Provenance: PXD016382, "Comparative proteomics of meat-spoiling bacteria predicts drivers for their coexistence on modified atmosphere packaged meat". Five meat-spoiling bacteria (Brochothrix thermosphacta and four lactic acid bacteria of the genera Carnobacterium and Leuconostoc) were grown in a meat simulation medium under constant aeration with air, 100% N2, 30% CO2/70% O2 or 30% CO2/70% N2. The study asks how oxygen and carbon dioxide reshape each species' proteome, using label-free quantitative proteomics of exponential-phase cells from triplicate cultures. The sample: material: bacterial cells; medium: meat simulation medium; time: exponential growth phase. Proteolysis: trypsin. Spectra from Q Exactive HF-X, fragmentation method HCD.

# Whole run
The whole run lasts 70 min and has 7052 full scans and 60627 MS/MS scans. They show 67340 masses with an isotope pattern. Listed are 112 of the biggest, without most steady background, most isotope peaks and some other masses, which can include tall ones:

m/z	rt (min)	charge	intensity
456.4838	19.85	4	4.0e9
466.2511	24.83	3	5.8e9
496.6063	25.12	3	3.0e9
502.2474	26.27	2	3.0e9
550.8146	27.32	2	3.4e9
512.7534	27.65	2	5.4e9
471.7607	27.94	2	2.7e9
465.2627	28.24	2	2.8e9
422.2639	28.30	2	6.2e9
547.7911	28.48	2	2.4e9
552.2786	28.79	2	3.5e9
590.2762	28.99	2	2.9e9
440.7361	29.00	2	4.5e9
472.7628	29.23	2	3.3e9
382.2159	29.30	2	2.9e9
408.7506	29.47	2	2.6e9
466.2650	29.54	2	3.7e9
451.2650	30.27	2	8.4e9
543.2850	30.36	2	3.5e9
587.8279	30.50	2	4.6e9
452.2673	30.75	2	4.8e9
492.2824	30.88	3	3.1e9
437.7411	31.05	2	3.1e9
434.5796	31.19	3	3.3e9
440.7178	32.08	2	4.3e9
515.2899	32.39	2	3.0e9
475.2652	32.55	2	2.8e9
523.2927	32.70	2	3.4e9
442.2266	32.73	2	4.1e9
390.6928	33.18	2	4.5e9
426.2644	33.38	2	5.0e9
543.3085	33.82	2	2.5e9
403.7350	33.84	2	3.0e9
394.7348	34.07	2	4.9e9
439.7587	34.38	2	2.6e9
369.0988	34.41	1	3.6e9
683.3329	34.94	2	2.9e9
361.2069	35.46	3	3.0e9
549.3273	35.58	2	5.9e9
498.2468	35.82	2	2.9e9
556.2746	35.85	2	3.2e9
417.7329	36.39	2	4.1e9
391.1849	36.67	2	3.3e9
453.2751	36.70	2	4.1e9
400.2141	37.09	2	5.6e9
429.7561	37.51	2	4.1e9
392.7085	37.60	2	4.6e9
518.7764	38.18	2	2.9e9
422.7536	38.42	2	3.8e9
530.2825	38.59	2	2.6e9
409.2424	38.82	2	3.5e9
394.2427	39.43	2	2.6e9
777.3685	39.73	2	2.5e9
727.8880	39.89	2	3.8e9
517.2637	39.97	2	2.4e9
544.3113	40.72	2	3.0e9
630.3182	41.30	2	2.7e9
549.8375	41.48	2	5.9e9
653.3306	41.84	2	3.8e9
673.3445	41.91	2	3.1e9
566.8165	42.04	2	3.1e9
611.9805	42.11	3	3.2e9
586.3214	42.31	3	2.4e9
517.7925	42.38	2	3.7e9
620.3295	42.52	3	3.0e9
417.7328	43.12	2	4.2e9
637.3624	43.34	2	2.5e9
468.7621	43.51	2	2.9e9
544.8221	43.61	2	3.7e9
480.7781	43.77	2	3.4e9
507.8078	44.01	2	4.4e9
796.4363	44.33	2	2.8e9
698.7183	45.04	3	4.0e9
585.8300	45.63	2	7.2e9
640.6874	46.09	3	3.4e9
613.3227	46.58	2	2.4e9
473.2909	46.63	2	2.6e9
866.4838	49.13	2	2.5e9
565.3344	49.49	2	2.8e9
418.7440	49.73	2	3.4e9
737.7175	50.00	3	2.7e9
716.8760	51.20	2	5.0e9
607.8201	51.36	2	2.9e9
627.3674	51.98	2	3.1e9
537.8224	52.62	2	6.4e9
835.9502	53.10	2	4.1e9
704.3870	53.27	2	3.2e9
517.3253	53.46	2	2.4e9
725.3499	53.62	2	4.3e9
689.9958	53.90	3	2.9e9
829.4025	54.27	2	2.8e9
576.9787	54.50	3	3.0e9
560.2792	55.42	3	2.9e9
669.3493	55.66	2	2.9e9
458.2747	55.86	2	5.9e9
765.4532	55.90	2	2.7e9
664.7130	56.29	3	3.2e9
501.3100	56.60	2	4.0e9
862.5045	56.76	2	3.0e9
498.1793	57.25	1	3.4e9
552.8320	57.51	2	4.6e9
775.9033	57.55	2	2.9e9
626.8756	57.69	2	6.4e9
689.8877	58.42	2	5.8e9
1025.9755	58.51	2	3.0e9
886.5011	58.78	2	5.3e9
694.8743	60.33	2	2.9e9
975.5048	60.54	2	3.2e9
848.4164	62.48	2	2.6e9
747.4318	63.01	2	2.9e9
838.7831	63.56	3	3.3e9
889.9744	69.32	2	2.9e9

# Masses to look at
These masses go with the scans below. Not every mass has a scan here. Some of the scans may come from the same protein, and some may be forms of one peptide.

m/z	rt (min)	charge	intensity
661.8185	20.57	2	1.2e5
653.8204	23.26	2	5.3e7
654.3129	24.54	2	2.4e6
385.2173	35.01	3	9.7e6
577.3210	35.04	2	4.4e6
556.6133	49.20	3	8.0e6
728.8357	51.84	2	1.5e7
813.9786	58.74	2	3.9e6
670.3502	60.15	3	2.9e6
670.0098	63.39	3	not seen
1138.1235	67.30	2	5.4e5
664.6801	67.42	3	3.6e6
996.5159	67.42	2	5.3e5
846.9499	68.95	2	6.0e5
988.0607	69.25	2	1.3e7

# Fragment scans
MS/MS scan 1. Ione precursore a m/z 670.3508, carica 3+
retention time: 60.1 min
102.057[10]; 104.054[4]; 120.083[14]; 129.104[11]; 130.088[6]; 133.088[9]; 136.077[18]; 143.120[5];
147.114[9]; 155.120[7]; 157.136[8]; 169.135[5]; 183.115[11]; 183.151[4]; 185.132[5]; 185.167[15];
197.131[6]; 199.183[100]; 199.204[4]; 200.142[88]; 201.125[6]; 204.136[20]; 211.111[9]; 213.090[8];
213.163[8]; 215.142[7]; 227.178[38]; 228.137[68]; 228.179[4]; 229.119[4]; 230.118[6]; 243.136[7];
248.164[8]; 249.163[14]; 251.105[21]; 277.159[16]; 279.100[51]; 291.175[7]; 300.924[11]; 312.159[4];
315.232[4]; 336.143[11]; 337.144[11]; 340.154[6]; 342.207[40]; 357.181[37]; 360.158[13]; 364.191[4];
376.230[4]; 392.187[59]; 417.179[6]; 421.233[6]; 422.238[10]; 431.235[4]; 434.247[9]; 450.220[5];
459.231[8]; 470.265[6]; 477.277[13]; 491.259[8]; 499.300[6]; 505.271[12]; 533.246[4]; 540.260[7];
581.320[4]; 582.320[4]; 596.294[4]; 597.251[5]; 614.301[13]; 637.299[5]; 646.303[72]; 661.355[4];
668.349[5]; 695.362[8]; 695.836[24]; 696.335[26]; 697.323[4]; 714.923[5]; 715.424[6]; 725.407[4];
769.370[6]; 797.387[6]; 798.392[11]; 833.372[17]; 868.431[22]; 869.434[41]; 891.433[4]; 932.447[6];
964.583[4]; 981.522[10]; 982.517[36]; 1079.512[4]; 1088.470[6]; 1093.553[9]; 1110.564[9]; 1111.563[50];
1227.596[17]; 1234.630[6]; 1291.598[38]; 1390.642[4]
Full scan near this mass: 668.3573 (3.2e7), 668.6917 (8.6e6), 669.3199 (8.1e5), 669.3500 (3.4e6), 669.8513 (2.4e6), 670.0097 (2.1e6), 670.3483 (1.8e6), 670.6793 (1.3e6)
Ion assignments:
- y_1 +K, 147.114
- y_2 +G, 204.136
- y_7, 833.372
- y_8 +V, 932.447
- y_9 +F, 1079.512
- y_9 2+, 540.260
- y_11 +PD, 1291.598
- y_11 2+, 646.303
- y_12 2+ +V, 695.836
- y_15 2+ +DYI, 891.433
- b_2 +LL, 227.178
- b_3 +D, 342.207
- b_4 +Y, 505.271
- y_1-H2O, 129.104
- y_1-NH3, 130.088
- y_5-CH4SO, 533.246
- y_7-CH4SO, 769.370
- y_11-CH4SO, 1227.596
- y_11-CH4SO 2+, 614.301
- y_11-H2O 2+, 637.299
- a_2, 199.183
- a_4, 477.277
- int VPD, 312.159
- int PDF, 360.158
- int YIV, 376.230
- int LDY, 392.187
- int VPDF, 459.231
- int DYIV, 491.259
- int PDFVHV, 695.362
- Imm-M, 104.054
- Imm-F, 120.083
- Imm-Y, 136.077
- y_12 2+ 13C, 696.335
Candidate peptides: {"LLDYIVPDFVHVM[Oxidation]MDGK as its M+1 isotope": "toss-up, 45%", "LLDYIVPDFVHVMM[Oxidation]DGK as its M+1 isotope": "toss-up, 45%"}
Too few site-determining ions to place the modification firmly.
Source protein: Fe-S cluster assembly ATPase SufC (sufC, A0AB35G1G2)

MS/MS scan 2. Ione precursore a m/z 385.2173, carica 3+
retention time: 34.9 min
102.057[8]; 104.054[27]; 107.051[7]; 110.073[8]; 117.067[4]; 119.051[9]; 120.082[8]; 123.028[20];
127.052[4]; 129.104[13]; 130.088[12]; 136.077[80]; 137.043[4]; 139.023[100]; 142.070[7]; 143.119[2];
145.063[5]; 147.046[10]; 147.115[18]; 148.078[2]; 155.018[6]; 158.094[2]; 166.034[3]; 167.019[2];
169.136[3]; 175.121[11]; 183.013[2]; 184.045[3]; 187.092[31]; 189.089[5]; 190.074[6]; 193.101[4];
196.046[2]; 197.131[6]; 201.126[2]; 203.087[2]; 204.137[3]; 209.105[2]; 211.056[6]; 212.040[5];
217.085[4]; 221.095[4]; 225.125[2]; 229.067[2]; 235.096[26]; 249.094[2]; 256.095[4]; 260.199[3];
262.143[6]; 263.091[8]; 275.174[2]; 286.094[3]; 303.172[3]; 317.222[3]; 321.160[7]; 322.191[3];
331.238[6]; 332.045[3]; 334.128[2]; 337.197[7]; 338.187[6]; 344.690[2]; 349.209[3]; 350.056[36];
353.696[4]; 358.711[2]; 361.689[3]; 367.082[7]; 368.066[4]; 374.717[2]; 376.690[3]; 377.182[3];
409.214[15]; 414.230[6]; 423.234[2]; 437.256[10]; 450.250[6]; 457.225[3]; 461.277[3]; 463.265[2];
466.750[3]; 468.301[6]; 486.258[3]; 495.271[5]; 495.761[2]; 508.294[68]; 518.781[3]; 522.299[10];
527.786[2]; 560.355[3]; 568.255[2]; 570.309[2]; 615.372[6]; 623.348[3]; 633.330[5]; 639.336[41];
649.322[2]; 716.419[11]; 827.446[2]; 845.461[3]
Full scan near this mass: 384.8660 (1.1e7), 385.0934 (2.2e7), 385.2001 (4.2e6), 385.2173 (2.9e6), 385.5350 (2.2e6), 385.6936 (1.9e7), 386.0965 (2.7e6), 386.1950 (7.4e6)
Ion assignments:
- y_1 +K, 147.115
- y_2 +G, 204.137
- y_3 +A, 275.174
- y_5 +SV, 461.277
- y_7 2+ +HV, 349.209
- y_9 2+ +DL, 463.265
- y_10 2+ +E, 527.786
- y_1-H2O, 129.104
- y_1-NH3, 130.088
- y_10-H2O 2+, 518.781
- b_9-H2O 2+, 466.750
- a_2, 201.126
- Imm-E, 102.057
- Imm-H, 110.073
Candidate peptides: {"VEDLHVSVAGK": "very likely, 90%"}
Source protein: Fe-S cluster assembly ATPase SufC (sufC, A0AB35G1G2)
Probably co-isolated: YGSETFHALK (3+, m/z 384.87): b_2 221.095, y_2 260.199, y_3 331.238, y_4 468.301, y_5 615.372, y_6 716.419, y_7 845.461

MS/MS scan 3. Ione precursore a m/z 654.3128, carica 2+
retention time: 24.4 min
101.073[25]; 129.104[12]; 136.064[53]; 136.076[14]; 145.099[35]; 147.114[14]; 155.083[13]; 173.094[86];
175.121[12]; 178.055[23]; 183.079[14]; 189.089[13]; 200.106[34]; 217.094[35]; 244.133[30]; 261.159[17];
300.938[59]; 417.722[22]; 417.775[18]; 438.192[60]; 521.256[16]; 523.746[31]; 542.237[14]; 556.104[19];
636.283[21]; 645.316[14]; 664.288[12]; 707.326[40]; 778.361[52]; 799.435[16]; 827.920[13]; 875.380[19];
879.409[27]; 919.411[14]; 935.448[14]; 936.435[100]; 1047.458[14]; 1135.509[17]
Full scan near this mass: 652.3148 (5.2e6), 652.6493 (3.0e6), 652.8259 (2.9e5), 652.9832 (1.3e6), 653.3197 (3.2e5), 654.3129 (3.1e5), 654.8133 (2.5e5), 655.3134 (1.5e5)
Ion assignments:
- y_1 +R, 175.121
- y_4 +NTM, 521.256
- y_5 +N[Deamidated], 636.283
- y_6 +A, 707.326
- y_7 +A, 778.361
- y_8 +T, 879.409
- y_9 +G, 936.435
- b_2 +TA, 173.094
- b_3 +A, 244.133
- y_9-NH3, 919.411
- y_10-NH3, 1047.458
- y_10-H2O 2+, 523.746
- b_2-H2O, 155.083
- a_2, 145.099
- precursor-H2O 2+, 645.316
- int AQ, 200.106
- Imm-Q, 101.073
Candidate peptides: {"TAAQGTAAN[Deamidated]NTMR": "very likely, 95%"}
Source protein: Multidrug efflux MFS transporter (KII88_06715, A0AB35G0D0)

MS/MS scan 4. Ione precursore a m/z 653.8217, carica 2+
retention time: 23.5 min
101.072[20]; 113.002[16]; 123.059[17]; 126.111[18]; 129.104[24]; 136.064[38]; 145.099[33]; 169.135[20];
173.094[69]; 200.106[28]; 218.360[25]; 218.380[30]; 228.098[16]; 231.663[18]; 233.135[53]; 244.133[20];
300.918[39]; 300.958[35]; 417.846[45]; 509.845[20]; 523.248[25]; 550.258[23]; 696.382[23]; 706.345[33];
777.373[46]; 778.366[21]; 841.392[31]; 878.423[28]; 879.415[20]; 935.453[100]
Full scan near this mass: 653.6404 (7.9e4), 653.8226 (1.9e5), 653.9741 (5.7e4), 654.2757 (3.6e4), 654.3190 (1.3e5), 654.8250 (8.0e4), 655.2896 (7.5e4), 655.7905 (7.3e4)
Compared with scan 3, the neutral mass is about 0.98 Da lighter. Recurring here: scan 3's b_2 and b_3. Moved by the same mass: scan 3's y_6 to 706.345, y_7 to 777.373, y_8 to 878.423, y_9 to 935.453.
Ion assignments:
- y_6, 706.345
- y_7 +A, 777.373
- y_8 +T, 878.423
- y_9 +G, 935.453
- b_2 +TA, 173.094
- b_3 +A, 244.133
- y_10-H2O 2+, 523.248
- a_2, 145.099
- Imm-Q, 101.072
Candidate peptides: {"TAAQGTAANNTMR": "very likely, 90%"}
Source protein: Multidrug efflux MFS transporter (KII88_06715, A0AB35G0D0)

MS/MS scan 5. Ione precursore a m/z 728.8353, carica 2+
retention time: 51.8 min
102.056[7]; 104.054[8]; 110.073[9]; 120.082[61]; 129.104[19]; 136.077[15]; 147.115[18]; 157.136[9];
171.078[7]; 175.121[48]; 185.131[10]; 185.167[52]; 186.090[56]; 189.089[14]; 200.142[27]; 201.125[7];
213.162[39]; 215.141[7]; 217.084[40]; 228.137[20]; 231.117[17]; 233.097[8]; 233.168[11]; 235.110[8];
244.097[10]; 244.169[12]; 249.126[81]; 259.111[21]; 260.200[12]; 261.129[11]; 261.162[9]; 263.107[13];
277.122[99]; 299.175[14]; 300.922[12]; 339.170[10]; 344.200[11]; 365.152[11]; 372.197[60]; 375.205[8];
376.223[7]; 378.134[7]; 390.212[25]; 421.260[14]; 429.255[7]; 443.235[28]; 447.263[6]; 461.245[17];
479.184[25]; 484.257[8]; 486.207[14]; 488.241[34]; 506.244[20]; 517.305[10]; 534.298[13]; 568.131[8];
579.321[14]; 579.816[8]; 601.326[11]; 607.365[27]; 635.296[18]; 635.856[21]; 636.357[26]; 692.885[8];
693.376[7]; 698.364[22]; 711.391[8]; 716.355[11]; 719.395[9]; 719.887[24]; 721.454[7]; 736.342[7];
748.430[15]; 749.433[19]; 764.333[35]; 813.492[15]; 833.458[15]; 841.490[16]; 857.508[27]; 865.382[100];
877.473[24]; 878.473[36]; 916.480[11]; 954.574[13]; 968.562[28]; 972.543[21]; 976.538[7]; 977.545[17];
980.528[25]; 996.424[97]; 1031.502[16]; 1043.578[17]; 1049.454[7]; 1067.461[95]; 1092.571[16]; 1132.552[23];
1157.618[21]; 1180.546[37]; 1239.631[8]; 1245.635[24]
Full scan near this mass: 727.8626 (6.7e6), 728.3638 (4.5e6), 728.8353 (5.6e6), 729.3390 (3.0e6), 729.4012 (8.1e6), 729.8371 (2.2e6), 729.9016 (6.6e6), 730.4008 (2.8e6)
Ion assignments:
- y_1 +R, 175.121
- y_3 +AE, 375.205
- y_4 +M, 506.244
- y_6 +EE, 764.333
- y_7 +T, 865.382
- y_8 +M, 996.424
- y_9 +A, 1067.461
- y_10 +L, 1180.546
- b_2 +EF, 277.122
- b_4 +LA, 461.245
- y_9-H2O, 1049.454
- b_2-H2O, 259.111
- b_3-H2O, 372.197
- b_4-H2O, 443.235
- a_1, 102.056
- a_2, 249.126
- Imm-M, 104.054
- Imm-F, 120.082
Candidate peptides: {"EFLAMTEEMAER": "near certain, 99%"}
Source protein: Fe-S cluster assembly ATPase SufC (sufC, A0AB35G1G2)
Probably co-isolated: TDFDVELTSAGTAK (2+, m/z 727.86): y_1 147.115, b_2 217.084, y_4 376.223, y_5 447.263, b_4 479.184, y_6 534.298, y_8 748.430, y_9 877.473, y_10 976.538

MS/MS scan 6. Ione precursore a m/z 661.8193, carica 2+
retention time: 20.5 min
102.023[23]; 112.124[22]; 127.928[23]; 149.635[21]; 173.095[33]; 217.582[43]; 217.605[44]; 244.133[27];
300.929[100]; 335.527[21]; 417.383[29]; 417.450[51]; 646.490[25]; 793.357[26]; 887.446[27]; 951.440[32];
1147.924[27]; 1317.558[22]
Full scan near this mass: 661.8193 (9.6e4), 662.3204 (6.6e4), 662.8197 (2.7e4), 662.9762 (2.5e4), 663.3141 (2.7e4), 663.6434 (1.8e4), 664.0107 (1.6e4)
Against scan 4, the neutral mass is about 16.00 Da heavier. Shared peaks include that scan's b_2 and b_3. Shifted by that mass: that scan's y_7 to 793.357, y_9 to 951.440.
Ion assignments:
- y_7, 793.357
- y_9 +GT, 951.440
- b_2 +TA, 173.095
- b_3 +A, 244.133
Candidate peptides: {"TAAQGTAANNTM[Oxidation]R": "very likely, 90%"}
Source protein: Multidrug efflux MFS transporter (KII88_06715, A0AB35G0D0)

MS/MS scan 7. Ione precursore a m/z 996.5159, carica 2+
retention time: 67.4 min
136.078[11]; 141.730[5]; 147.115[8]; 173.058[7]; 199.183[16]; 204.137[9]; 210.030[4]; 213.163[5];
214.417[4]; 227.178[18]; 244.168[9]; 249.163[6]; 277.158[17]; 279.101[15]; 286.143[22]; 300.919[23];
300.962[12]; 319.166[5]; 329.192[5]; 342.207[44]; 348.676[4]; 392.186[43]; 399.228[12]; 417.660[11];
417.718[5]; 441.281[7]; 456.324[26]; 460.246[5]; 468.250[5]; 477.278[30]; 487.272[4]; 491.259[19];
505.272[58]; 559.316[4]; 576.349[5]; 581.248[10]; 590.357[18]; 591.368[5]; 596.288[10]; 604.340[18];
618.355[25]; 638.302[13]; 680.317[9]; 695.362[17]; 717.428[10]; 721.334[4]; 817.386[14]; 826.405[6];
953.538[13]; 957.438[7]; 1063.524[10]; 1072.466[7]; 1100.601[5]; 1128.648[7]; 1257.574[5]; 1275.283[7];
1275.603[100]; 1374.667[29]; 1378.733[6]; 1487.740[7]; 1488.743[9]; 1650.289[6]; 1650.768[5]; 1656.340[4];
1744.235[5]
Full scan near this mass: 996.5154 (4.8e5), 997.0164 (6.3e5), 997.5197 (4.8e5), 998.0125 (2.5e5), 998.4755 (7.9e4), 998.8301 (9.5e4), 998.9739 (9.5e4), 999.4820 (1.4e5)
Ion assignments:
- y_1 +K, 147.115
- y_2 +G, 204.137
- y_3 +D, 319.166
- y_5 +MM, 581.248
- y_6 +V, 680.317
- y_7 +H, 817.386
- y_9 +FV, 1063.524
- y_11 +PD, 1275.603
- y_11 2+, 638.302
- y_12 +V, 1374.667
- y_13 +I, 1487.740
- b_2 +LL, 227.178
- b_3 +D, 342.207
- b_4 +Y, 505.272
- b_5 +I, 618.355
- b_6 +V, 717.428
- y_11-H2O, 1257.574
- a_2, 199.183
- a_4, 477.278
- int DG, 173.058
- int IV, 213.163
- int YI-CO, 249.163
- int YI, 277.158
- int DY, 279.101
- int LDY, 392.186
- int DYIV, 491.259
- int PDFVH, 596.288
- int PDFVHV, 695.362
- Imm-Y, 136.078
- y_13 13C, 1488.743
Candidate peptides: {"LLDYIVPDFVHVMMDGK": "near certain, 99%"}
Source protein: Fe-S cluster assembly ATPase SufC (sufC, A0AB35G1G2)

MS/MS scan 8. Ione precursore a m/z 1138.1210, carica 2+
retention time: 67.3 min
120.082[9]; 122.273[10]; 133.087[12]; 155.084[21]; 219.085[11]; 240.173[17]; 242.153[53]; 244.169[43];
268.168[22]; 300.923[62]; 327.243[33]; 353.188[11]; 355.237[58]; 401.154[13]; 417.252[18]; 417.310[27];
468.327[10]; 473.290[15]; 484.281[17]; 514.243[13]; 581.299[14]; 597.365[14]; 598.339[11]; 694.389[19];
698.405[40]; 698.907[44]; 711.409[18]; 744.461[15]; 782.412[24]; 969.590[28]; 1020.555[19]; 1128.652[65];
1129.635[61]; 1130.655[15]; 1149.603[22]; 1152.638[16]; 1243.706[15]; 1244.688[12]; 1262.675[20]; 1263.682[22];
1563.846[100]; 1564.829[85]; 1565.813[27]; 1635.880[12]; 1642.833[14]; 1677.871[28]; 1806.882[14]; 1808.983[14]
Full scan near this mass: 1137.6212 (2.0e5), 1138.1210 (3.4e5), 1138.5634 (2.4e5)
Ion assignments:
- y_4, 473.290
- y_9, 1020.555
- y_10 +E, 1149.603
- y_11 +L, 1262.675
- y_14 +PGF, 1563.846
- y_14 2+, 782.412
- y_15 +N, 1677.871
- y_16 +E, 1806.882
- b_3 +IGA, 242.153
- b_4 +L, 355.237
- b_5 +I, 468.327
- b_6 +E, 597.365
- b_7 +N, 711.409
- y_11-H2O, 1244.688
- b_7-NH3, 694.389
- a_4, 327.243
- Imm-F, 120.082
- y_11 13C, 1263.682
Candidate peptides: {"IGALIENPGFLEFETGLANLR as its M+1 isotope": "very likely, 90%"}
Source protein: ABC transporter ATP-binding protein (KII88_04145, A0AB35FYH6)

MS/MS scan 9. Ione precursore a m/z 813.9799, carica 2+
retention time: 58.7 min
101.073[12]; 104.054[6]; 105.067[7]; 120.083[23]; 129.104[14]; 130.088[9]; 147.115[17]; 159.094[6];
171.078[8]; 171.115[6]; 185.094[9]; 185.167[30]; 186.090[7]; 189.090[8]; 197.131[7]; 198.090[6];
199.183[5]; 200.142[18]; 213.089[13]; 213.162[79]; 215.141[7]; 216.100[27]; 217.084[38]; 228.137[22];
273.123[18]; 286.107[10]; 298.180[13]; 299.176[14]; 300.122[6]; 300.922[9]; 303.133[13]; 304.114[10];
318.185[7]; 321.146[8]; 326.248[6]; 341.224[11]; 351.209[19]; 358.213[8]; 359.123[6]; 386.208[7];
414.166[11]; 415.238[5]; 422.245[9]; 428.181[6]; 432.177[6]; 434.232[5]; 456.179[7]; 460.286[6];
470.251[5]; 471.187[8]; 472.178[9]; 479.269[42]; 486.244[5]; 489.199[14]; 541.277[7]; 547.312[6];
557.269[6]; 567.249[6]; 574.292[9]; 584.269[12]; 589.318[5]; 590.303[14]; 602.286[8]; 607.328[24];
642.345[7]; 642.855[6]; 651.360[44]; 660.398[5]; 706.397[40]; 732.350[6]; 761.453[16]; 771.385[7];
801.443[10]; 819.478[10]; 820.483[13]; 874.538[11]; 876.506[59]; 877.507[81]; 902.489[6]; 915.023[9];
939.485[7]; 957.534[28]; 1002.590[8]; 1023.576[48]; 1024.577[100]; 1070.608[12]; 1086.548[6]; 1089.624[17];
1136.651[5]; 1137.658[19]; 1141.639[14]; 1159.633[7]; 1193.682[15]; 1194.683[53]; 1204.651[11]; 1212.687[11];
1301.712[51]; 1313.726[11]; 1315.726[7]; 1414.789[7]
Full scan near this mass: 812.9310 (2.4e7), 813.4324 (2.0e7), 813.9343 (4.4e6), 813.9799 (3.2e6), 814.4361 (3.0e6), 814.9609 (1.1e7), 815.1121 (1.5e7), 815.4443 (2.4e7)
Ion assignments:
- y_1 +K, 147.115
- y_4 +ESA, 434.232
- y_5 +I, 547.312
- y_6 +I, 660.398
- y_7 +T, 761.453
- y_8 +I, 874.538
- y_10 +GA, 1002.590
- y_11 +S, 1089.624
- y_12 +D, 1204.651
- y_13 +P, 1301.712
- y_13 2+, 651.360
- y_14 +L, 1414.789
- b_2 +VL, 213.162
- b_3 +L, 326.248
- y_1-H2O, 129.104
- y_1-NH3, 130.088
- y_2-H2O, 200.142
- y_13-H2O 2+, 642.345
- y_13-NH3 2+, 642.855
- a_2, 185.167
- int SGA-H2O, 198.090
- int SGA, 216.100
- int PDS, 300.122
- int PDSGA, 428.181
Candidate peptides: {"VLLPDSGAITIIESAK": "near certain, 99%"}
Source protein: ABC transporter ATP-binding protein (KII88_04145, A0AB35FYH6)
Probably co-isolated: TDSQGLFGIVQGAGFK (2+, m/z 812.93): b_2 217.084, y_3 351.209, y_4 422.245, b_4 432.177, y_5 479.269, b_5 489.199, b_6 602.286, y_6 607.328, y_7 706.397, y_8 819.478, y_9 876.506, y_10 1023.576, y_12 1193.682

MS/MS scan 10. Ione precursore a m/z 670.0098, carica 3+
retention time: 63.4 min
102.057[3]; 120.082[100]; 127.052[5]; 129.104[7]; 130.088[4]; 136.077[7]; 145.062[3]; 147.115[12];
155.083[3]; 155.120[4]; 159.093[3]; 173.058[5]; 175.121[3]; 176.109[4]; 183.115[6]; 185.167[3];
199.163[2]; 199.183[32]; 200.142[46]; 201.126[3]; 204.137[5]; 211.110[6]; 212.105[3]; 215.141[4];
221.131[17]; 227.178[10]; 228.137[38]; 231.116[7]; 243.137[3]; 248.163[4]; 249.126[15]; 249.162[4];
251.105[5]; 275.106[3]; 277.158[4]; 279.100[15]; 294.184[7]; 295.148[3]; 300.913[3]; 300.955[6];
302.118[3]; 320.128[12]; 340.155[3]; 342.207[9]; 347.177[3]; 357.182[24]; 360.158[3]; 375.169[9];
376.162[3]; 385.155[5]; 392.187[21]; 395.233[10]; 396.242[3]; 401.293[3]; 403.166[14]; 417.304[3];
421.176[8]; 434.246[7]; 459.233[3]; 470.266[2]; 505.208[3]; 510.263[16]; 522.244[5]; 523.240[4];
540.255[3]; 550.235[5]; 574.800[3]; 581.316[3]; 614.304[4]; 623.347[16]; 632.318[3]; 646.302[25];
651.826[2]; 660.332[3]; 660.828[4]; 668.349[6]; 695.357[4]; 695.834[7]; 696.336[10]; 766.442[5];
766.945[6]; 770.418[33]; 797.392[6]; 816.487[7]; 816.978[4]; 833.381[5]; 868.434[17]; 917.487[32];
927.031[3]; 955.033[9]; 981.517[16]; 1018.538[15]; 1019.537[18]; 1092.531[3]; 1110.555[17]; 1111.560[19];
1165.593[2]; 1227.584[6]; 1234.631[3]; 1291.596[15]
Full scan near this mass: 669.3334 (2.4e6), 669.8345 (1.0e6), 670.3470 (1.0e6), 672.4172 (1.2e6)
Against scan 7, the neutral mass is about 15.99 Da heavier. Recurring here: scan 7's b_2, b_3, y_1 and y_2. Moved by the same mass, divided by the ion's charge: that scan's y_7 to 833.381, y_11 to 1291.596, y_11 2+ to 646.302.
Ion assignments:
- y_1 +K, 147.115
- y_2 +G, 204.137
- y_7, 833.381
- y_9 2+ +FV, 540.255
- y_11 +PD, 1291.596
- y_11 2+, 646.302
- y_12 2+ +V, 695.834
- y_16 3+, 632.318
- b_2 +LL, 227.178
- b_3 +D, 342.207
- y_1-H2O, 129.104
- y_1-NH3, 130.088
- y_11-CH4SO 2+, 614.304
- a_2, 199.183
- int PDF, 360.158
- int LDY, 392.187
- int VPDF, 459.233
- int PDFVHV, 695.357
- Imm-F, 120.082
- Imm-Y, 136.077
- y_12 2+ 13C, 696.336
Candidate peptides: {"LLDYIVPDFVHVM[Oxidation]MDGK": "toss-up, 50%", "LLDYIVPDFVHVMM[Oxidation]DGK": "toss-up, 50%"}
Too few site-determining ions to place the modification firmly.
Source protein: Fe-S cluster assembly ATPase SufC (sufC, A0AB35G1G2)
Probably co-isolated: NLEIAESFWTK (2+, m/z 669.35): b_2 228.137, y_2 248.163, b_3 357.182, y_3 434.246, b_4 470.266, y_4 581.316, y_5 668.349, y_6 797.392, y_7 868.434, y_8 981.517, y_9 1110.555

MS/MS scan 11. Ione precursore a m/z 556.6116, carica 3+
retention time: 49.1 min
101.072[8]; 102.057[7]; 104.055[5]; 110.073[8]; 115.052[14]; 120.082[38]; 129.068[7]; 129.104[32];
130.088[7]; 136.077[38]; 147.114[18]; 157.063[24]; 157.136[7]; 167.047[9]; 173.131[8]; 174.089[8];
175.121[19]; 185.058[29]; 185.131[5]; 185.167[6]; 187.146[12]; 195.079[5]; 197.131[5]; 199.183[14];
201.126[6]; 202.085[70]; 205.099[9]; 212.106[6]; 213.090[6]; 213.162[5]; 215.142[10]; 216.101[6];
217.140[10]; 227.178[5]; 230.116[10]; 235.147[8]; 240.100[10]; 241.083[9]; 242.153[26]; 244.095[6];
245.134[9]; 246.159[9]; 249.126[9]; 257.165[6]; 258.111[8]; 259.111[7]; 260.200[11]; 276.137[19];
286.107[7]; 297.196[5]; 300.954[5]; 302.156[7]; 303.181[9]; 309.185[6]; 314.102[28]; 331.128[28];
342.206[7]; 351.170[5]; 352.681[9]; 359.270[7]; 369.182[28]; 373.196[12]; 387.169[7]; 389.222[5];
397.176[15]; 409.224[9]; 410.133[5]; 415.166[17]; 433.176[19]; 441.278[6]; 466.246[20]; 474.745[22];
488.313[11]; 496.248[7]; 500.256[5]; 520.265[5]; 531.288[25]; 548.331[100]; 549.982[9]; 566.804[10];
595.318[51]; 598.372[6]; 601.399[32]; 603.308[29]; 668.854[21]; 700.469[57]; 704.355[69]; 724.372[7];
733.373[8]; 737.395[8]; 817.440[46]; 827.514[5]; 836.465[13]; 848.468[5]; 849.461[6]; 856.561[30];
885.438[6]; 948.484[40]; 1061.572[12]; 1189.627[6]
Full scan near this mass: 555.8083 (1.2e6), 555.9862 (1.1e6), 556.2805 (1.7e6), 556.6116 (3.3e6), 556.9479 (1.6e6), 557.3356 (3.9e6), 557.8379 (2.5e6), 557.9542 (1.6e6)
Ion assignments:
- y_1 +R, 175.121
- y_2 +Q, 303.181
- y_3 +Y, 466.246
- y_4 +H, 603.308
- y_4 2+, 302.156
- y_5 +T, 704.355
- y_5 2+, 352.681
- y_6 +I, 817.440
- y_6 2+, 409.224
- y_7 +M, 948.484
- y_7 2+, 474.745
- y_8 +L, 1061.572
- y_8 2+, 531.288
- y_9 2+ +A, 566.804
- y_10 +G, 1189.627
- y_10 2+, 595.318
- y_11 2+ +F, 668.854
- y_12 2+ +E, 733.373
- b_2 +SN, 202.085
- b_3 +E, 331.128
- y_12-H2O 2+, 724.372
- b_2-NH3, 185.058
- b_3-NH3, 314.102
- a_2, 174.089
- int GA, 129.068
- int AL-CO, 157.136
- int AL, 185.131
- int IT-CO, 187.146
- int IT-H2O, 197.131
- int FG, 205.099
- int IT, 215.142
- int NE-CO, 216.101
- int LM-CO, 217.140
- int GAL, 242.153
- int NE, 244.095
- int LM, 245.134
- int FGA, 276.137
- int GALM, 373.196
- int FGAL, 389.222
- Imm-Q, 101.072
- Imm-E, 102.057
- Imm-M, 104.055
- Imm-H, 110.073
- Imm-F, 120.082
- Imm-Y, 136.077
Candidate peptides: {"SNEFGALMITHYQR as its M+1 isotope": "near certain, 99%"}
Source protein: Fe-S cluster assembly ATPase SufC (sufC, A0AB35G1G2)

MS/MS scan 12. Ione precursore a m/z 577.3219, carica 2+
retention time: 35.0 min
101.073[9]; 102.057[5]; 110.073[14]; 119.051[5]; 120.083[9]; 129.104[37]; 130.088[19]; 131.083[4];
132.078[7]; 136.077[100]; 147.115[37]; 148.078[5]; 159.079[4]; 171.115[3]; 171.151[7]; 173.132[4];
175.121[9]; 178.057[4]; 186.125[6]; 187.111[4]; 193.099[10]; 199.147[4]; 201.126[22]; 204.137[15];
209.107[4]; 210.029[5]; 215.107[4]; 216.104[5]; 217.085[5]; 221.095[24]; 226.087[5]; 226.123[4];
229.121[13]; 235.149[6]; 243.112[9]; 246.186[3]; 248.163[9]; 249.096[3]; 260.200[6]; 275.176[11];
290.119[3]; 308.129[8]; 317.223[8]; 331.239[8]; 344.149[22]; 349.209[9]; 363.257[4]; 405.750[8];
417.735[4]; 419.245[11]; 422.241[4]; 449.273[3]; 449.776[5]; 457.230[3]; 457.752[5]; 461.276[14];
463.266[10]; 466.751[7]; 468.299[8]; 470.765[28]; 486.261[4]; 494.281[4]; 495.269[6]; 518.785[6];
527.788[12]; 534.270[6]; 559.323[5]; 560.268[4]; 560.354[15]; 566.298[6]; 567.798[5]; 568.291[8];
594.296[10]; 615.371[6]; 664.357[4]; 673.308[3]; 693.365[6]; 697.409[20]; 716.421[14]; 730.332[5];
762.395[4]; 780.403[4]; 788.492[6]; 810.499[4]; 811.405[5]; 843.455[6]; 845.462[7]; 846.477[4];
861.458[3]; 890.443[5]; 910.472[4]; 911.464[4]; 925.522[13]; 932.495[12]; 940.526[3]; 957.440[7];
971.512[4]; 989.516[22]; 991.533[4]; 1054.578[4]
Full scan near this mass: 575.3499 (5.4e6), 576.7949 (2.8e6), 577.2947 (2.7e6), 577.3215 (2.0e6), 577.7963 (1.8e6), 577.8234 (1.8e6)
Same neutral mass as scan 2, at another charge and at about the same time. Shared peaks include scan 2's y_1, y_2, y_3, y_5, y_7 2+, y_9 2+ and y_10 2+.
Ion assignments:
- y_1 +K, 147.115
- y_2 +G, 204.137
- y_3 +A, 275.176
- y_5 +SV, 461.276
- y_6 +V, 560.354
- y_7 +H, 697.409
- y_7 2+, 349.209
- y_8 +L, 810.499
- y_8 2+, 405.750
- y_9 +D, 925.522
- y_9 2+, 463.266
- y_10 +E, 1054.578
- y_10 2+, 527.788
- b_2 +VE, 229.121
- b_3 +D, 344.149
- b_4 +L, 457.230
- b_5 +H, 594.296
- b_6 +V, 693.365
- b_7 +S, 780.403
- y_1-H2O, 129.104
- y_1-NH3, 130.088
- y_2-H2O, 186.125
- y_2-NH3, 187.111
- y_10-H2O 2+, 518.785
- b_7-H2O, 762.395
- b_8-H2O, 861.458
- b_9-H2O, 932.495
- b_9-H2O 2+, 466.751
- b_10-H2O, 989.516
- b_10-H2O 2+, 495.269
- a_2, 201.126
- a_5, 566.298
- Imm-E, 102.057
- Imm-H, 110.073
Candidate peptides: {"VEDLHVSVAGK": "near certain, 99%"}
Source protein: Fe-S cluster assembly ATPase SufC (sufC, A0AB35G1G2)
Probably co-isolated: YGSETFHALK (2+, m/z 576.80): b_2 221.095, y_2 260.200, b_3 308.129, y_3 331.239, y_4 468.299, y_5 615.371, y_6 716.421, y_7 845.462

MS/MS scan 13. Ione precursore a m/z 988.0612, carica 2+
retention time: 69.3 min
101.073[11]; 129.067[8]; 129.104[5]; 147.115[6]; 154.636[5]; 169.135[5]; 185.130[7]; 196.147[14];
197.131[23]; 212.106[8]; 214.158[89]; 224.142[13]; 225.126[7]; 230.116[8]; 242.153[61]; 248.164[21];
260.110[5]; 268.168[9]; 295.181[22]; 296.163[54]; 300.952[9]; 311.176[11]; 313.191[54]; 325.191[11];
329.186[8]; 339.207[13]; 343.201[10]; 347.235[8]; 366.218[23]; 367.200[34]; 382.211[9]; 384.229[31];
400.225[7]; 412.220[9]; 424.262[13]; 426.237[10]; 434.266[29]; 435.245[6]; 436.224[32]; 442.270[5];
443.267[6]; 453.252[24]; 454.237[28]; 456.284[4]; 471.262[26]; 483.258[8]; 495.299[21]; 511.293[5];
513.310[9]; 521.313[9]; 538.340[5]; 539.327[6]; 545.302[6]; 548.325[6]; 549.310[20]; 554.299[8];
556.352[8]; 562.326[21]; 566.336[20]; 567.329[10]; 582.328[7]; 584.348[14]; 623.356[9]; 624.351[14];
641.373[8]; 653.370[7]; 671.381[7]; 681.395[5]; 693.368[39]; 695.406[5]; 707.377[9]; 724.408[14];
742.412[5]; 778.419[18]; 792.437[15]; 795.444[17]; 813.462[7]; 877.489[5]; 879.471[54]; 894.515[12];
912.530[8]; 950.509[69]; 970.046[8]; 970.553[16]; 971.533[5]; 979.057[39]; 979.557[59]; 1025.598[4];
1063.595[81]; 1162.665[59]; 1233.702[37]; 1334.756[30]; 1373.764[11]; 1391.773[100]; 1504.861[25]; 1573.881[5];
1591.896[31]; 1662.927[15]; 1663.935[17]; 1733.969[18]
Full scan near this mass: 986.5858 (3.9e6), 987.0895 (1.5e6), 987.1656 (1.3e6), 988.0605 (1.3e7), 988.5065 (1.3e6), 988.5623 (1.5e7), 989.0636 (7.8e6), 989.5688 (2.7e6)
Ion assignments:
- y_1 +K, 147.115
- y_2 +T, 248.164
- y_3 +V, 347.235
- y_4 +S, 434.266
- y_5 +Q, 562.326
- y_6 +M, 693.368
- y_7 +V, 792.437
- y_8 +S, 879.471
- y_9 +A, 950.509
- y_10 +L, 1063.595
- y_11 +V, 1162.665
- y_12 +A, 1233.702
- y_13 +T, 1334.756
- y_14 +G, 1391.773
- y_15 +L, 1504.861
- y_16 +S, 1591.896
- y_17 +A, 1662.927
- y_18 +A, 1733.969
- b_2 +QI, 242.153
- b_3 +A, 313.191
- b_4 +A, 384.229
- b_5 +S, 471.262
- b_6 +L, 584.348
- b_7 +G, 641.373
- b_8 +T, 742.412
- b_9 +A, 813.462
- b_10 +V, 912.530
- y_1-H2O, 129.104
- y_5-NH3, 545.302
- y_14-H2O, 1373.764
- y_16-H2O, 1573.881
- b_2-H2O, 224.142
- b_2-NH3, 225.126
- b_3-H2O, 295.181
- b_3-NH3, 296.163
- b_4-H2O, 366.218
- b_4-NH3, 367.200
- b_5-H2O, 453.252
- b_5-NH3, 454.237
- b_6-H2O, 566.336
- b_7-H2O, 623.356
- b_8-H2O, 724.408
- b_9-H2O, 795.444
- b_10-H2O, 894.515
- a_1, 101.073
- a_2, 214.158
- a_5, 443.267
- a_6, 556.352
- precursor-H2O 2+, 979.057
- int IA, 185.130
- int AAS-H2O, 212.106
- int AAS, 230.116
- int MQ, 260.110
- int ASLG, 329.186
- int IAAS, 343.201
- precursor-H2O 2+ 13C, 979.557
- y_17 13C, 1663.935
Candidate peptides: {"QIAASLGTAVLASVMQSVTK": "near certain, 99%"}
Source protein: Multidrug efflux MFS transporter (KII88_06715, A0AB35G0D0)

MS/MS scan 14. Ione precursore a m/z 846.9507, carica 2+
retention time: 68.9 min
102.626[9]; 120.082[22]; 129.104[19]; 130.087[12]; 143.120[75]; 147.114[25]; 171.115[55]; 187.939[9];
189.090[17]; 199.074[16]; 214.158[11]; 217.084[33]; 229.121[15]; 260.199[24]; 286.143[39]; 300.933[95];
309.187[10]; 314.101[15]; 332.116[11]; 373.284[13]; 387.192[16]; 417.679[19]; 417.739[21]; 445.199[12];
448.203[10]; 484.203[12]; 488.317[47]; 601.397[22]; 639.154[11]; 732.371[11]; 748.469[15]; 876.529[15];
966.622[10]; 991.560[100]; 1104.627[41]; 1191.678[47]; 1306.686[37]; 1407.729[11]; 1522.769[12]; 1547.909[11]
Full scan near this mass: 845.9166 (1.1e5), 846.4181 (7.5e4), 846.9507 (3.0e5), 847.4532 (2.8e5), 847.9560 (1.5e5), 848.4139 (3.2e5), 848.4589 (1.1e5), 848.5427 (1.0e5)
Ion assignments:
- y_1 +K, 147.114
- y_2 +L, 260.199
- y_3 +L, 373.284
- y_4 +D, 488.317
- y_5 +I, 601.397
- y_6 +F, 748.469
- y_7 +Q, 876.529
- y_8 +D, 991.560
- y_9 +I, 1104.627
- y_10 +S, 1191.678
- y_11 +D, 1306.686
- y_13 +DT, 1522.769
- b_2 +GL, 171.115
- b_3 +D, 286.143
- b_4 +T, 387.192
- y_1-H2O, 129.104
- y_1-NH3, 130.087
- b_5-H2O, 484.203
- a_2, 143.120
- int DT-CO, 189.090
- int DT-H2O, 199.074
- int DT, 217.084
- int LD, 229.121
- int LDTD, 445.199
- Imm-F, 120.082
Candidate peptides: {"GLDTDSIDQFIDLLK": "near certain, 99%"}
Source protein: ABC transporter ATP-binding protein (KII88_04145, A0AB35FYH6)

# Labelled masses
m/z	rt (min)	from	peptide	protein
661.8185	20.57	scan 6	TAAQGTAANNTM[Oxidation]R	Multidrug efflux MFS transporter (A0AB35G0D0)
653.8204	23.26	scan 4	TAAQGTAANNTMR	Multidrug efflux MFS transporter (A0AB35G0D0)
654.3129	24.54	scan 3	TAAQGTAAN[Deamidated]NTMR	Multidrug efflux MFS transporter (A0AB35G0D0)
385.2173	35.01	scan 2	VEDLHVSVAGK	sufC
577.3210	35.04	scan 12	VEDLHVSVAGK	sufC
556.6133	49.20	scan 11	SNEFGALMITHYQR as its M+1 isotope	sufC
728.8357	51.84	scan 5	EFLAMTEEMAER	sufC
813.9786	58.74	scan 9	VLLPDSGAITIIESAK	ABC transporter ATP-binding protein (A0AB35FYH6)
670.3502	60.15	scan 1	LLDYIVPDFVHVM[Oxidation]MDGK as its M+1 isotope (site uncertain)	sufC
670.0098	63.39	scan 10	LLDYIVPDFVHVM[Oxidation]MDGK (site uncertain)	sufC
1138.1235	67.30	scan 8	IGALIENPGFLEFETGLANLR as its M+1 isotope	ABC transporter ATP-binding protein (A0AB35FYH6)
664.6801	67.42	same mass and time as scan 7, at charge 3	LLDYIVPDFVHVMMDGK	sufC
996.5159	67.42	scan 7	LLDYIVPDFVHVMMDGK	sufC
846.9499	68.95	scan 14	GLDTDSIDQFIDLLK	ABC transporter ATP-binding protein (A0AB35FYH6)
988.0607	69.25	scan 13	QIAASLGTAVLASVMQSVTK	Multidrug efflux MFS transporter (A0AB35G0D0)

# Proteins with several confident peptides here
- Scans 1, 2, 5, 7, 10, 11 and 12: 4 peptides of Fe-S cluster assembly ATPase SufC (sufC, A0AB35G1G2). These scans cover residues 6-16, 129-140 and 193-223 of its 266 residues.
- Scans 3, 4, 6 and 13: 2 peptides of Multidrug efflux MFS transporter (KII88_06715, A0AB35G0D0). These scans cover residues 406-438 of its 500 residues.
- Scans 8, 9 and 14: 3 peptides of ABC transporter ATP-binding protein (KII88_04145, A0AB35FYH6). These scans cover residues 50-86 and 149-163 of its 199 residues.